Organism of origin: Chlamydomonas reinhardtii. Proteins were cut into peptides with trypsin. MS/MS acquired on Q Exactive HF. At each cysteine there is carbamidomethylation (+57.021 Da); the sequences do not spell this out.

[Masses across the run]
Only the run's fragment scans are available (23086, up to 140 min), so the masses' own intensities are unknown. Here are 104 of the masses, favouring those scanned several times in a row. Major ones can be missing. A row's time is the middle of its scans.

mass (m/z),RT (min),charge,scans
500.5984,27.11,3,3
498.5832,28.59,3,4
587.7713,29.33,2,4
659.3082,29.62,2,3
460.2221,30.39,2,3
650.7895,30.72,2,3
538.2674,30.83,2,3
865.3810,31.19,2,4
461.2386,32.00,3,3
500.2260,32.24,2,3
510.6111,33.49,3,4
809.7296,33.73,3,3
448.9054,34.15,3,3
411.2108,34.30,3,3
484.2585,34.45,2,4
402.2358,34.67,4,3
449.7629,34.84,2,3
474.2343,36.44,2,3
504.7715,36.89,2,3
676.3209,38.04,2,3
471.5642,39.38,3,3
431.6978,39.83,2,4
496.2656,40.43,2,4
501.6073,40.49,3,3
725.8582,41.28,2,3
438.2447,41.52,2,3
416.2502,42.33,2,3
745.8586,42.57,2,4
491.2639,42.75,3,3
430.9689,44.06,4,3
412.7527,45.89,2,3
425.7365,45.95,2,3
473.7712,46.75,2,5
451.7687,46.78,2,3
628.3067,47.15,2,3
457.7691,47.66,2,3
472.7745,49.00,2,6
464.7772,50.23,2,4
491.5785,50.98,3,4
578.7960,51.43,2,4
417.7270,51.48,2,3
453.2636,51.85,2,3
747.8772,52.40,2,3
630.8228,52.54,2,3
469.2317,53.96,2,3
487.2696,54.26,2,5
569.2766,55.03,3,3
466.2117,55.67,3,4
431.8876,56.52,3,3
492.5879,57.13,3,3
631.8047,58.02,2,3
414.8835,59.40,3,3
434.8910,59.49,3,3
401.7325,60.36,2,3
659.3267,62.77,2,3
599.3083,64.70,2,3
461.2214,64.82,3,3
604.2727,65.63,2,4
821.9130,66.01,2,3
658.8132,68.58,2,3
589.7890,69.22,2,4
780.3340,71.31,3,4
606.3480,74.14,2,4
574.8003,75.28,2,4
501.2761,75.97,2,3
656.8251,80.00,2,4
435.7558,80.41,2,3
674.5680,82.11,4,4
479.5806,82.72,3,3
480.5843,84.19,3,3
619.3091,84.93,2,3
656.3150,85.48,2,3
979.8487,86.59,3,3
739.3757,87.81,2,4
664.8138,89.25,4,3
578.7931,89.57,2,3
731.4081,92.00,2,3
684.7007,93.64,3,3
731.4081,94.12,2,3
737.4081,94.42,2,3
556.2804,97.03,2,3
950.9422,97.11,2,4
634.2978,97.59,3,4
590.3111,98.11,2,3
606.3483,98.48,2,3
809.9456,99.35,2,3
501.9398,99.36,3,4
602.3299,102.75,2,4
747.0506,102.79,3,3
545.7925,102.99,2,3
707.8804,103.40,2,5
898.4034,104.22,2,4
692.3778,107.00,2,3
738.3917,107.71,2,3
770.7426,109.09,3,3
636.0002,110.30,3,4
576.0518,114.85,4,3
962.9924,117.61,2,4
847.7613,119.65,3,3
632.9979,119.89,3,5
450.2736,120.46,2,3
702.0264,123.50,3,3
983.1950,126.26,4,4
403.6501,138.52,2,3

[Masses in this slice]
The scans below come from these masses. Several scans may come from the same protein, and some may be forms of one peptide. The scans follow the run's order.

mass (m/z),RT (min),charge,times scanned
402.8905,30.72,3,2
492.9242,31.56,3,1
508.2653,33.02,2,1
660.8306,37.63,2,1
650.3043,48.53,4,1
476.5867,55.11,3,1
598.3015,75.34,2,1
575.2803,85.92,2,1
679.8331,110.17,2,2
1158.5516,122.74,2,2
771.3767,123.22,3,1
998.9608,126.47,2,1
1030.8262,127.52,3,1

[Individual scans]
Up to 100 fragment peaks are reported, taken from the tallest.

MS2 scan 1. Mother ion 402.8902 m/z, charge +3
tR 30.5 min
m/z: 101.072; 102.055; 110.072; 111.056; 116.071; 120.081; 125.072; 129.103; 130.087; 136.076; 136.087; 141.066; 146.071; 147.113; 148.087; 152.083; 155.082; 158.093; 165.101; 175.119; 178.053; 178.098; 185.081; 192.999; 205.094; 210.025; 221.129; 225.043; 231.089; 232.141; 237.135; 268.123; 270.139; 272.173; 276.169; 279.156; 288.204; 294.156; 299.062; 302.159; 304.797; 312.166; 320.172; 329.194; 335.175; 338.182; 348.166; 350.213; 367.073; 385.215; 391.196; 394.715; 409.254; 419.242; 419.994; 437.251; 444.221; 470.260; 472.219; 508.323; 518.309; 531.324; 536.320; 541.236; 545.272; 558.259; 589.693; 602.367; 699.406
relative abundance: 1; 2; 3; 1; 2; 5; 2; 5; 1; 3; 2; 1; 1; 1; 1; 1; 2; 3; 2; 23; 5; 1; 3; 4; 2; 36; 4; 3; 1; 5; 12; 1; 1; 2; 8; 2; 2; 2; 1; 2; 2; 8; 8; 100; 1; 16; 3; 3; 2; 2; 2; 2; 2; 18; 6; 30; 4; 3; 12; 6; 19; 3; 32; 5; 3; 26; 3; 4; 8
Top hit: VHTVVINDPGR
Estimated confidence: secure, 99%
Not ruled out: n/a
Protein: Photosystem II CP47 reaction center protein (psbB, P37255)
Marked peaks:
- immonium H, 110.072
- internal-PG, 155.082
- y1-NH3, 158.093
- y3^2+, 165.101
- y1, 175.119
- y2, 232.141
- b2, 237.135
- y3-NH3, 312.166
- b3-H2O, 320.172
- y3, 329.194
- b3, 338.182
- a4, 409.254
- b4-H2O, 419.242
- b4, 437.251
- y4, 444.221
- a5, 508.323
- b5-H2O, 518.309
- b5, 536.320
- y5-NH3, 541.236
- y5, 558.259

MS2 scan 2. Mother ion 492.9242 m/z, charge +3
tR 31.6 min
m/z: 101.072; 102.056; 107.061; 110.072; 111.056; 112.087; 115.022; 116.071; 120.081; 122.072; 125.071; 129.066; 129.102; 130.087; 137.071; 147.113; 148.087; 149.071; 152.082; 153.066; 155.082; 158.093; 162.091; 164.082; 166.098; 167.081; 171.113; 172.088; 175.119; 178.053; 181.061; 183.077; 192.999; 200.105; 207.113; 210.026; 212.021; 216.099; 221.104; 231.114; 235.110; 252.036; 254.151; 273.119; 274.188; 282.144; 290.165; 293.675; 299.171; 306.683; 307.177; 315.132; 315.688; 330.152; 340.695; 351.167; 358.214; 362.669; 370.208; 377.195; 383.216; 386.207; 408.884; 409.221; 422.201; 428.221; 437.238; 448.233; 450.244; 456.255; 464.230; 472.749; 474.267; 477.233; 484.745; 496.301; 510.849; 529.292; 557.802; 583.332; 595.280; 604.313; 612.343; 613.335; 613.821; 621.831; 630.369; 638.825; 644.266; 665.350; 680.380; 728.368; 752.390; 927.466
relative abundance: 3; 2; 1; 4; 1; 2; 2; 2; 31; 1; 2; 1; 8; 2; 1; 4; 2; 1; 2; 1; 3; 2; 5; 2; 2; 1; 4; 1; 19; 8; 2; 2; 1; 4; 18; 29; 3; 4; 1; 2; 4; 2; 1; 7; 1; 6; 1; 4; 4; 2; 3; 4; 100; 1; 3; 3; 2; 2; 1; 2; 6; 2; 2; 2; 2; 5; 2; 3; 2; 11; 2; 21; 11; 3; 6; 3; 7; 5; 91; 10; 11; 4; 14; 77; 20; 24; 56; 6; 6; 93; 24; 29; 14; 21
Top hit: FSQGLAQDPTTRR
Estimated confidence: secure, 99%
Not ruled out: n/a
Protein: Photosystem I P700 chlorophyll a apoprotein A2 (psaB, P09144)
Marked peaks:
- immonium Q, 101.072
- immonium R-NH3, 112.087
- immonium F, 120.081
- y1-NH3, 158.093
- internal-GL, 171.113
- y1, 175.119
- internal-AQ, 200.105
- a2, 207.113
- internal-SQ, 216.099
- b2, 235.110
- internal-SQG, 273.119
- internal-QGL, 299.171
- y5-H2O^2+, 306.683
- y5-NH3^2+, 307.177
- internal-AQD, 315.132
- y5^2+, 315.688
- internal-QGLA, 370.208
- internal-SQGL, 386.207
- y7-H2O^2+, 428.221
- internal-PTTR, 456.255
- y8^2+, 472.749
- y9^2+, 529.292
- y10^2+, 557.802
- b6, 604.313
- y11^2+, 621.831
- y5, 630.369
- y12^2+, 665.350
- y6-NH3, 728.368
- y8-NH3, 927.466

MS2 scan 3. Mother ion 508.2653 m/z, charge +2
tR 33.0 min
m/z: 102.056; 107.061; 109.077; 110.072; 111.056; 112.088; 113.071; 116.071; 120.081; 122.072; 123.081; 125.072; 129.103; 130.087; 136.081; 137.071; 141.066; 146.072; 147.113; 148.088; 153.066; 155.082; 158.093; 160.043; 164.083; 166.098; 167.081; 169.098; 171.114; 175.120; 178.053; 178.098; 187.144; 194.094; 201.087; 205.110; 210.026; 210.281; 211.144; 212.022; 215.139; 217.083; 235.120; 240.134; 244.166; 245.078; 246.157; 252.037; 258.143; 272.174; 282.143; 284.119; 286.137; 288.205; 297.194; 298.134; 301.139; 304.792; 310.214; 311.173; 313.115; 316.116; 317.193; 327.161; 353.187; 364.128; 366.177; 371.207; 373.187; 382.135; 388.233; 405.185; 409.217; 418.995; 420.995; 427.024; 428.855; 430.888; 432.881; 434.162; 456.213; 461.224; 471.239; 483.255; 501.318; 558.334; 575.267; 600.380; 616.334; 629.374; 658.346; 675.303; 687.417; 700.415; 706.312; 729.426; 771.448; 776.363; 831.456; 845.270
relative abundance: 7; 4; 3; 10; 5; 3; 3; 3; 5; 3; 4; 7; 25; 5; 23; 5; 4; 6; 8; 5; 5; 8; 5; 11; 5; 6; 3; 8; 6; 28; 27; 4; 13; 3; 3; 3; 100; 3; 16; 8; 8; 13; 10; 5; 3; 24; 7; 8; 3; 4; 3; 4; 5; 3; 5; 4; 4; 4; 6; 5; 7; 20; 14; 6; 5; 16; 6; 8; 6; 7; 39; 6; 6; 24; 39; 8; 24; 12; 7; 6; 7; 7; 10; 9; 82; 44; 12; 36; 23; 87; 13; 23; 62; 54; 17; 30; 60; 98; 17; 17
Top hit: DEAAAAVAAAR
Estimated confidence: probable, 90%
Not ruled out: n/a
Protein: UspA domain-containing protein (CHLRE_07g356850v5, A0A2K3DLP2)
Marked peaks:
- immonium E, 102.056
- immonium R-NH3, 112.088
- y1-NH3, 158.093
- y1, 175.120
- a2, 217.083
- b2, 245.078
- y2, 246.157
- b3, 316.116
- y3, 317.193
- y4-NH3, 371.207
- y4, 388.233
- y6, 558.334
- y7, 629.374
- y8, 700.415
- y9, 771.448

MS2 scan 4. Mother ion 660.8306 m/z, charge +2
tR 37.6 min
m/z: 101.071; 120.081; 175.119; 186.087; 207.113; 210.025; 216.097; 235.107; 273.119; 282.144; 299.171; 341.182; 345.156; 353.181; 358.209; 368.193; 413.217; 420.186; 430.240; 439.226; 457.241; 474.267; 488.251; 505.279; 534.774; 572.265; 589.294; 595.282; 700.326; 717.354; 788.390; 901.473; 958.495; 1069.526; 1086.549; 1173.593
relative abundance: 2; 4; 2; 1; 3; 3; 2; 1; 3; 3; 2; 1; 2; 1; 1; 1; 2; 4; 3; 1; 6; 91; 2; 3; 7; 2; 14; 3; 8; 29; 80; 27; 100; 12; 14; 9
Relative to scan 2, this peptide measures about 156.10 Da lighter. The peaks in common include that scan's b2 and y1. Moved by the same mass: that scan's y5 to 474.267 (y4 here).
Top hit: FSQGLAQDPTTR
Estimated confidence: secure, 99%
Not ruled out: n/a
Protein: Photosystem I P700 chlorophyll a apoprotein A2 (psaB, P09144)
Marked peaks:
- immonium Q, 101.071
- immonium F, 120.081
- y1, 175.119
- internal-QG, 186.087
- a2, 207.113
- internal-SQ, 216.097
- b2, 235.107
- internal-SQG, 273.119
- internal-QGL, 299.171
- b3-H2O, 345.156
- b4, 420.186
- y4-NH3, 457.241
- y4, 474.267
- y10-H2O^2+, 534.774
- y5-NH3, 572.265
- y5, 589.294
- y6-NH3, 700.326
- y6, 717.354
- y7, 788.390
- y8, 901.473
- y9, 958.495
- y10-NH3, 1069.526
- y10, 1086.549
- y11, 1173.593

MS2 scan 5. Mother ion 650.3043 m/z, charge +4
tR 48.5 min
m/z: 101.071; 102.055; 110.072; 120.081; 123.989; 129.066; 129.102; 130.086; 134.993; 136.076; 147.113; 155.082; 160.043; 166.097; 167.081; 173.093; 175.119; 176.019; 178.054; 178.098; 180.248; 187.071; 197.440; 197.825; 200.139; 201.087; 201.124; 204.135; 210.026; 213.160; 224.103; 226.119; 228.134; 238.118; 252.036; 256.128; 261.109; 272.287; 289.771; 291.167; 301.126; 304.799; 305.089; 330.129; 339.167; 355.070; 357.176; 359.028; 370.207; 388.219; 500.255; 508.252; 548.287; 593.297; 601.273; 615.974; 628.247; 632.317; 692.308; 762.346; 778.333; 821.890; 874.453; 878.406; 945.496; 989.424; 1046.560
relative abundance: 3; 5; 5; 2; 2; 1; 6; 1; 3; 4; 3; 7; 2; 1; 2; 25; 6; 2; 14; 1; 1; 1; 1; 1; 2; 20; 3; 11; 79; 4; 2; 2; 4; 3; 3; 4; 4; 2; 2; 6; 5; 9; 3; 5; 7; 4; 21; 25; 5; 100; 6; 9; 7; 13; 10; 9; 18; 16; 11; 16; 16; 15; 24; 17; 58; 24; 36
Top hit: AEEVQVHYAGTAAQQHNNFDPSGK
Estimated confidence: probable, 90%
Not ruled out: n/a
Protein: Uncharacterized protein (CHLRE_02g115900v5, A0A2K3E3A6)
Marked peaks:
- immonium Q, 101.071
- immonium E, 102.055
- immonium H, 110.072
- immonium F, 120.081
- y1-H2O, 129.102
- y1-NH3, 130.086
- immonium Y, 136.076
- y1, 147.113
- a2, 173.093
- b2, 201.087
- y2, 204.135
- y3, 291.167
- b3, 330.129
- internal-EVQ-H2O, 339.167
- internal-EVQ, 357.176
- y4-H2O, 370.207
- y4, 388.219
- y16^2+, 821.890
- y8, 878.406

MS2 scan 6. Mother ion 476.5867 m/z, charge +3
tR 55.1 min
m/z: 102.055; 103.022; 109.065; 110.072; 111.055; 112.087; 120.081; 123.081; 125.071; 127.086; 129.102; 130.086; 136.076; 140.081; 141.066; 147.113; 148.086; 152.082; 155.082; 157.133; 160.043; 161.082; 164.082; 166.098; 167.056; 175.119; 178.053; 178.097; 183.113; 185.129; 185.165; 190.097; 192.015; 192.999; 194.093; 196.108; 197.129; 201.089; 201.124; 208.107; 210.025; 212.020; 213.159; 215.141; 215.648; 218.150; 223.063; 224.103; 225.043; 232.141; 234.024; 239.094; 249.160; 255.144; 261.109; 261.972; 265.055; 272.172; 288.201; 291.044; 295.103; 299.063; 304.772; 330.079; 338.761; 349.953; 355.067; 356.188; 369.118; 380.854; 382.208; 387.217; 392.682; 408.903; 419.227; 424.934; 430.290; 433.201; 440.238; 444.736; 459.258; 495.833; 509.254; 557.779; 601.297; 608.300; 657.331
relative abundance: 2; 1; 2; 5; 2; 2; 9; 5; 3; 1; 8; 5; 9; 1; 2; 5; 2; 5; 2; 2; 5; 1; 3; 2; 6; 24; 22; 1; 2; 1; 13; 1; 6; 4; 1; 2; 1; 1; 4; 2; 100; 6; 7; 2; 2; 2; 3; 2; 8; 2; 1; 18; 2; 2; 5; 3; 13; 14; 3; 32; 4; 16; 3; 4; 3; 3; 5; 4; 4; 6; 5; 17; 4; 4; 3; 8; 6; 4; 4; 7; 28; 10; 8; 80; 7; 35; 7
Top hit: LVTPEDVEDVRR
Estimated confidence: secure, 99%
Not ruled out: n/a
Protein: Calcium-dependent protein kinase (CHLRE_19g750597v5, A0A2K3CND8)
Marked peaks:
- immonium E, 102.055
- immonium R-NH3, 112.087
- y1, 175.119
- a2, 185.165
- b2, 213.159
- y3^2+, 215.648
- y6^2+, 387.217
- y3, 430.290
- y7^2+, 444.736
- y8^2+, 509.254
- y9^2+, 557.779
- y10^2+, 608.300
- y5-NH3, 657.331

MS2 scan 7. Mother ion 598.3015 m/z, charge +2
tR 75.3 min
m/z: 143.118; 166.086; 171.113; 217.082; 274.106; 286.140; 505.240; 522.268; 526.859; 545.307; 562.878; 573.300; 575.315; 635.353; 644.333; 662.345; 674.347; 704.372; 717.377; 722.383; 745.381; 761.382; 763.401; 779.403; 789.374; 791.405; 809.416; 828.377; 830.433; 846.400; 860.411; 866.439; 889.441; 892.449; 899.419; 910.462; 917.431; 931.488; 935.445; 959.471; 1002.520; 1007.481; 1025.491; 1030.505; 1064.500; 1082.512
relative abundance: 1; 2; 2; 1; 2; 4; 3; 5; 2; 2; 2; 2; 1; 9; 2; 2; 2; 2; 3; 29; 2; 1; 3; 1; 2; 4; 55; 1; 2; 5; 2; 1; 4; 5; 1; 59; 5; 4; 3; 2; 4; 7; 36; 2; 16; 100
Top hit: LGDTSSLREAF
Estimated confidence: secure, 99%
Not ruled out: n/a
Protein: Photosystem II CP47 reaction center protein (psbB, P37255)
Marked peaks:
- a2, 143.118
- y1, 166.086
- b2, 171.113
- internal-DT, 217.082
- b3, 286.140
- y4-NH3, 505.240
- y4, 522.268
- y5, 635.353
- y6-H2O, 704.372
- y6, 722.383
- y7-H2O, 791.405
- y7, 809.416
- b8, 830.433
- y8-H2O, 892.449
- y8, 910.462
- a9, 931.488
- b9, 959.471
- y9-H2O, 1007.481
- y9, 1025.491
- y10-H2O, 1064.500
- y10, 1082.512

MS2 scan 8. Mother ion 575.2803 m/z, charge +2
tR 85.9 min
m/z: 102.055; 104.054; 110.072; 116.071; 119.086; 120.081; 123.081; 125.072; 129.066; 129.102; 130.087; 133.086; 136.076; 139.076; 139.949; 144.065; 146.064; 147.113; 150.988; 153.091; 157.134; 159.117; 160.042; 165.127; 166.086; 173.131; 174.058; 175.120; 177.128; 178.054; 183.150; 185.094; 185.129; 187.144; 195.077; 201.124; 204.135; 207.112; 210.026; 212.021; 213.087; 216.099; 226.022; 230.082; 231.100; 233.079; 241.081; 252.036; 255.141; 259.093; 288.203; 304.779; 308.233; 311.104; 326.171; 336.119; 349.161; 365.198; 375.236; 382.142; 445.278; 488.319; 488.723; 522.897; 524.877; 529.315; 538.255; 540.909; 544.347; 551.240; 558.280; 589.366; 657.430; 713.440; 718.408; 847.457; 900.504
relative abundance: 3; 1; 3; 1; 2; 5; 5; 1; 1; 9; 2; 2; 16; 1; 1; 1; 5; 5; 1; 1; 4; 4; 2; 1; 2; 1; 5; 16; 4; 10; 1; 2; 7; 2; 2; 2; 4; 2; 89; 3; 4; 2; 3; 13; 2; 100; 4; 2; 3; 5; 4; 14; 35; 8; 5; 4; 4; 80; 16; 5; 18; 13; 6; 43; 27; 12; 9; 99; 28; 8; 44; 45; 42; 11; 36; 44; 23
Top hit: (ac)-MEEETISIR
Estimated confidence: probable, 90%
Not ruled out: n/a
Protein: Uncharacterized protein (CHLRE_06g260400v5, A8HXJ7)
Marked peaks:
- immonium E, 102.055
- immonium M, 104.054
- a1, 146.064
- b1, 174.058
- y1, 175.120
- y2, 288.203
- y3, 375.236
- y4, 488.319
- y5, 589.366
- y6, 718.408
- y7, 847.457

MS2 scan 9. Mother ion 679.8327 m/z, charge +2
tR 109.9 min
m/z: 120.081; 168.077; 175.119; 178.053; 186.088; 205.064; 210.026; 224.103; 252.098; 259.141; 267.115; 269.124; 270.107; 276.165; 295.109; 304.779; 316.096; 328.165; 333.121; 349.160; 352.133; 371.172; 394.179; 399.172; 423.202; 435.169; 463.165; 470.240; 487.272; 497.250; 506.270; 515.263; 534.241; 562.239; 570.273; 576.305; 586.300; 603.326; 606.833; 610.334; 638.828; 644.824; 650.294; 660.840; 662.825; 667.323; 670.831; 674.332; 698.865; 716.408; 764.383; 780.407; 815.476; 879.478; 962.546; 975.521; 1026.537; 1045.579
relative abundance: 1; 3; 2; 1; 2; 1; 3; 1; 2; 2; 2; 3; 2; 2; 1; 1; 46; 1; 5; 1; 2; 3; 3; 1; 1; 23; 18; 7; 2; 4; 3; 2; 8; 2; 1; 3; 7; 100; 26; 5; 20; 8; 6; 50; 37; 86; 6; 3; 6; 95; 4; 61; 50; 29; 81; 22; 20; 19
Top hit: QGM(ox)FVLPFM(ox)TR
Estimated confidence: secure, 99%
Not ruled out: n/a
Protein: Photosystem II CP47 reaction center protein (psbB, P37255)
Marked peaks:
- immonium F, 120.081
- b2-H2O, 168.077
- y1, 175.119
- b2, 186.088
- y2-NH3, 259.141
- b3-CH4SO, 269.124
- y2, 276.165
- b3-NH3, 316.096
- b3, 333.121
- internal-GM(ox)F, 352.133
- internal-M(ox)FV, 394.179
- y3, 423.202
- b4-NH3, 463.165
- y4-CH4SO, 506.270
- b5-CH4SO, 515.263
- b5-NH3, 562.239
- y4, 570.273
- y5-CH4SO, 603.326
- y5-NH3, 650.294
- y5, 667.323
- p-H2O^2+, 670.831
- b6-H2O, 674.332
- y6-CH4SO, 716.408
- y6, 780.407
- y7-CH4SO, 815.476
- y7, 879.478
- y8-CH4SO, 962.546
- y8, 1026.537

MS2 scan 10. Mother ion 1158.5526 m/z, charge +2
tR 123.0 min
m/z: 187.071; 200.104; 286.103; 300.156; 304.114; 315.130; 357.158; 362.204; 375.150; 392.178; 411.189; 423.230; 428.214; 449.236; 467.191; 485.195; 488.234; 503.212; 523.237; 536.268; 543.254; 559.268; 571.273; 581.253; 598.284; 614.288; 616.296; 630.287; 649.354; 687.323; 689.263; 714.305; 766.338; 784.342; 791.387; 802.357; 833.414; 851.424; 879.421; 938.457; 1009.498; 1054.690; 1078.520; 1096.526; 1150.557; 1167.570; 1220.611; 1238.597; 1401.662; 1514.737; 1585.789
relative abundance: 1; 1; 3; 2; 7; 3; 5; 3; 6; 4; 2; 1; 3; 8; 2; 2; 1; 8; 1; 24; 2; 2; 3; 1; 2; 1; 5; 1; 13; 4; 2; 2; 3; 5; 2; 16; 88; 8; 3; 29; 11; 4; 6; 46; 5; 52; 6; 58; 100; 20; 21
Top hit: no reliable match

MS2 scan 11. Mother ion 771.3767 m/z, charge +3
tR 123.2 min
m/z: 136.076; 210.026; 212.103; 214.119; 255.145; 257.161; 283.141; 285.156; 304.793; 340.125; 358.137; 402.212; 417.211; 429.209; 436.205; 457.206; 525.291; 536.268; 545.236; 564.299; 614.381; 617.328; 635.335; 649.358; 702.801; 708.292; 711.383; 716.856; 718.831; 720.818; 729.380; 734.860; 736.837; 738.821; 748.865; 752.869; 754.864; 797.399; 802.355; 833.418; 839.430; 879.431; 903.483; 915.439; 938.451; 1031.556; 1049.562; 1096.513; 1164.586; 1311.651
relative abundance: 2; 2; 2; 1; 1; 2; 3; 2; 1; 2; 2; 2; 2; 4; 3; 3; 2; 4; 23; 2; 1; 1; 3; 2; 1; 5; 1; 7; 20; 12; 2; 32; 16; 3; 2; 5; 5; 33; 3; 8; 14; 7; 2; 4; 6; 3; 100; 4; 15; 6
Top hit: GDAGGVVYPGGAFDPLGFAKDSSK
Estimated confidence: probable, 90%
Not ruled out: n/a
Protein: Chlorophyll a-b binding protein, chloroplastic (Lhca1, Q05093)
Marked peaks:
- immonium Y, 136.076
- internal-PGG, 212.103
- internal-GGV, 214.119
- internal-PGGA, 283.141
- internal-AGGV, 285.156
- b5-H2O, 340.125
- b5, 358.137
- internal-VYPG, 417.211
- a6, 429.209
- y4, 436.205
- b6, 457.206
- y10^2+, 525.291
- internal-PGGAFD, 545.236
- y5, 564.299
- y6-H2O, 617.328
- y6, 635.335
- y15^2+, 748.865
- y16^2+, 797.399
- y8, 839.430
- y10-H2O, 1031.556
- y10, 1049.562
- y11, 1164.586
- y12, 1311.651

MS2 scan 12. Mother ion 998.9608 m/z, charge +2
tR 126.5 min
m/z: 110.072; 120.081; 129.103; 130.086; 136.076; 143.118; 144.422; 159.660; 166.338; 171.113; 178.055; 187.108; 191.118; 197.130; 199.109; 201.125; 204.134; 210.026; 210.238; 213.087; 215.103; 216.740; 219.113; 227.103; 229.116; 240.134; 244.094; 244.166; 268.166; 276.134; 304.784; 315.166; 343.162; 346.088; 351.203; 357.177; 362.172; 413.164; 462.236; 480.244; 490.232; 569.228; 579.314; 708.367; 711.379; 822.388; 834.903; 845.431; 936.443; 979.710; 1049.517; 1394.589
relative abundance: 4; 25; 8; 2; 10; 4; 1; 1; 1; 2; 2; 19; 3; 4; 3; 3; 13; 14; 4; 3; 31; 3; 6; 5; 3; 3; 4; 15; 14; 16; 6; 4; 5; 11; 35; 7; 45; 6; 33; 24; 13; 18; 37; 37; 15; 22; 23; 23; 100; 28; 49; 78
Top hit: DVFAGIDDDINDQVEFGK
Estimated confidence: secure, 99%
Not ruled out: n/a
Protein: Photosystem II CP47 reaction center protein (psbB, P37255)
Marked peaks:
- immonium F, 120.081
- y1-H2O, 129.103
- y1-NH3, 130.086
- internal-GI-CO, 143.118
- internal-GI, 171.113
- a2, 187.108
- internal-FA-CO, 191.118
- internal-ID-CO, 201.125
- y2, 204.134
- b2, 215.103
- internal-FA, 219.113
- internal-ID, 229.116
- internal-DQ, 244.094
- internal-FAG, 276.134
- internal-DIN, 343.162
- internal-DDD, 346.088
- y3, 351.203
- internal-QVE, 357.177
- b3, 362.172
- y4-H2O, 462.236
- y4, 480.244
- b5, 490.232
- y5, 579.314
- y8, 936.443
- y9, 1049.517

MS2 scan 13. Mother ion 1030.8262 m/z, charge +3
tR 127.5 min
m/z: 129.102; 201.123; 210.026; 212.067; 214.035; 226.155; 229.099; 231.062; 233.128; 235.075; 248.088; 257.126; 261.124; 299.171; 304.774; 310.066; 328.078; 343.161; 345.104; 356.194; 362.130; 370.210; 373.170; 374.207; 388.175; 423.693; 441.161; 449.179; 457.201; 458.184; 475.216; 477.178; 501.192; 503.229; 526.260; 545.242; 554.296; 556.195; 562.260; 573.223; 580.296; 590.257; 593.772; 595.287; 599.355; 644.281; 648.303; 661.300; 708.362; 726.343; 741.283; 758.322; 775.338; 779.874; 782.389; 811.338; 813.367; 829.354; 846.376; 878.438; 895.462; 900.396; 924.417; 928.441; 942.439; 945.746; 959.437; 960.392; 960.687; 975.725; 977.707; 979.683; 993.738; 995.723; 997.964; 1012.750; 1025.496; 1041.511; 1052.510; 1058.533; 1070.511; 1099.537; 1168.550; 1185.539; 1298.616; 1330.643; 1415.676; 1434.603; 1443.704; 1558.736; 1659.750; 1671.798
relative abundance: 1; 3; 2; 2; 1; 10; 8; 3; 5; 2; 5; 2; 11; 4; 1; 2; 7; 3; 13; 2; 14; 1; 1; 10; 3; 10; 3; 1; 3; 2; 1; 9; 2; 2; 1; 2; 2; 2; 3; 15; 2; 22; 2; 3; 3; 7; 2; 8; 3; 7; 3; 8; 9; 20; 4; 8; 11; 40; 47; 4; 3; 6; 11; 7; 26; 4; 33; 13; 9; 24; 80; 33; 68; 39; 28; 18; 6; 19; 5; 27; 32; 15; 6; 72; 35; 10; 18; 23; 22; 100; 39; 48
Top hit: SM(ox)QNLANALVPYLPKPSSGGDSSGIDINND
Estimated confidence: probable, 90%
Not ruled out: n/a
Protein: Uncharacterized protein (CHLRE_02g115900v5, A0A2K3E3A6)
Marked peaks:
- y2-NH3, 231.062
- b2, 235.075
- y2, 248.088
- internal-ANA, 257.126
- internal-NLA, 299.171
- internal-DIN, 343.161
- y3-NH3, 345.104
- internal-QNL, 356.194
- y3, 362.130
- internal-LANA, 370.210
- internal-SGID, 373.170
- internal-PYL, 374.207
- a4, 449.179
- y4-H2O, 457.201
- y4, 475.216
- b4, 477.178
- internal-PSSGGD, 501.192
- internal-M(ox)QNL, 503.229
- b5-CH4SO, 526.260
- internal-PKPSSG, 554.296
- b5, 590.257
- internal-PYLPK, 599.355
- b6, 661.300
- b7-NH3, 758.322
- b7, 775.338
- b8-NH3, 829.354
- b8, 846.376
- b9-CH4SO, 895.462
- b9-NH3, 942.439
- b10-NH3, 1041.511
- b10, 1058.533
- y15, 1434.603
- y17, 1659.750

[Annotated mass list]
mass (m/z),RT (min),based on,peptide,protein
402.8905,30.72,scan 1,VHTVVINDPGR,psbB
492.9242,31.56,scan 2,FSQGLAQDPTTRR,psaB
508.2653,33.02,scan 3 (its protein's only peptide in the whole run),DEAAAAVAAAR,UspA domain-containing protein (A0A2K3DLP2) (rests on one peptide)
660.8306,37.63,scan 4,FSQGLAQDPTTR,psaB
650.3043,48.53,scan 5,AEEVQVHYAGTAAQQHNNFDPSGK,Uncharacterized protein (A0A2K3E3A6)
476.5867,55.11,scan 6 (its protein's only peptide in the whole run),LVTPEDVEDVRR,Calcium-dependent protein kinase (A0A2K3CND8) (rests on one peptide)
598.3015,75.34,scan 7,LGDTSSLREAF,psbB
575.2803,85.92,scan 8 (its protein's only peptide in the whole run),(ac)-MEEETISIR,Uncharacterized protein (A8HXJ7) (rests on one peptide)
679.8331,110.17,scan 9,QGM(ox)FVLPFM(ox)TR,psbB
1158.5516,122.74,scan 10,unlabelled,-
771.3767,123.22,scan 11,GDAGGVVYPGGAFDPLGFAKDSSK,Lhca1
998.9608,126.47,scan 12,DVFAGIDDDINDQVEFGK,psbB
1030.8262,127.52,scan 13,SM(ox)QNLANALVPYLPKPSSGGDSSGIDINND,Uncharacterized protein (A0A2K3E3A6)

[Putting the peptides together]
- Scans 1, 7, 9 and 12: 4 peptides of Photosystem II CP47 reaction center protein (psbB, P37255). These scans cover residues 8-18, 58-68, 477-494 and 498-508 of its 508 residues.
- Scans 2 and 4: 2 peptides of Photosystem I P700 chlorophyll a apoprotein A2 (psaB, P09144). These scans cover residues 9-21 of its 735 residues.
- Scans 5 and 13: 2 peptides of Uncharacterized protein (CHLRE_02g115900v5, A0A2K3E3A6). These scans cover residues 7-30 and 242-271 of its 271 residues.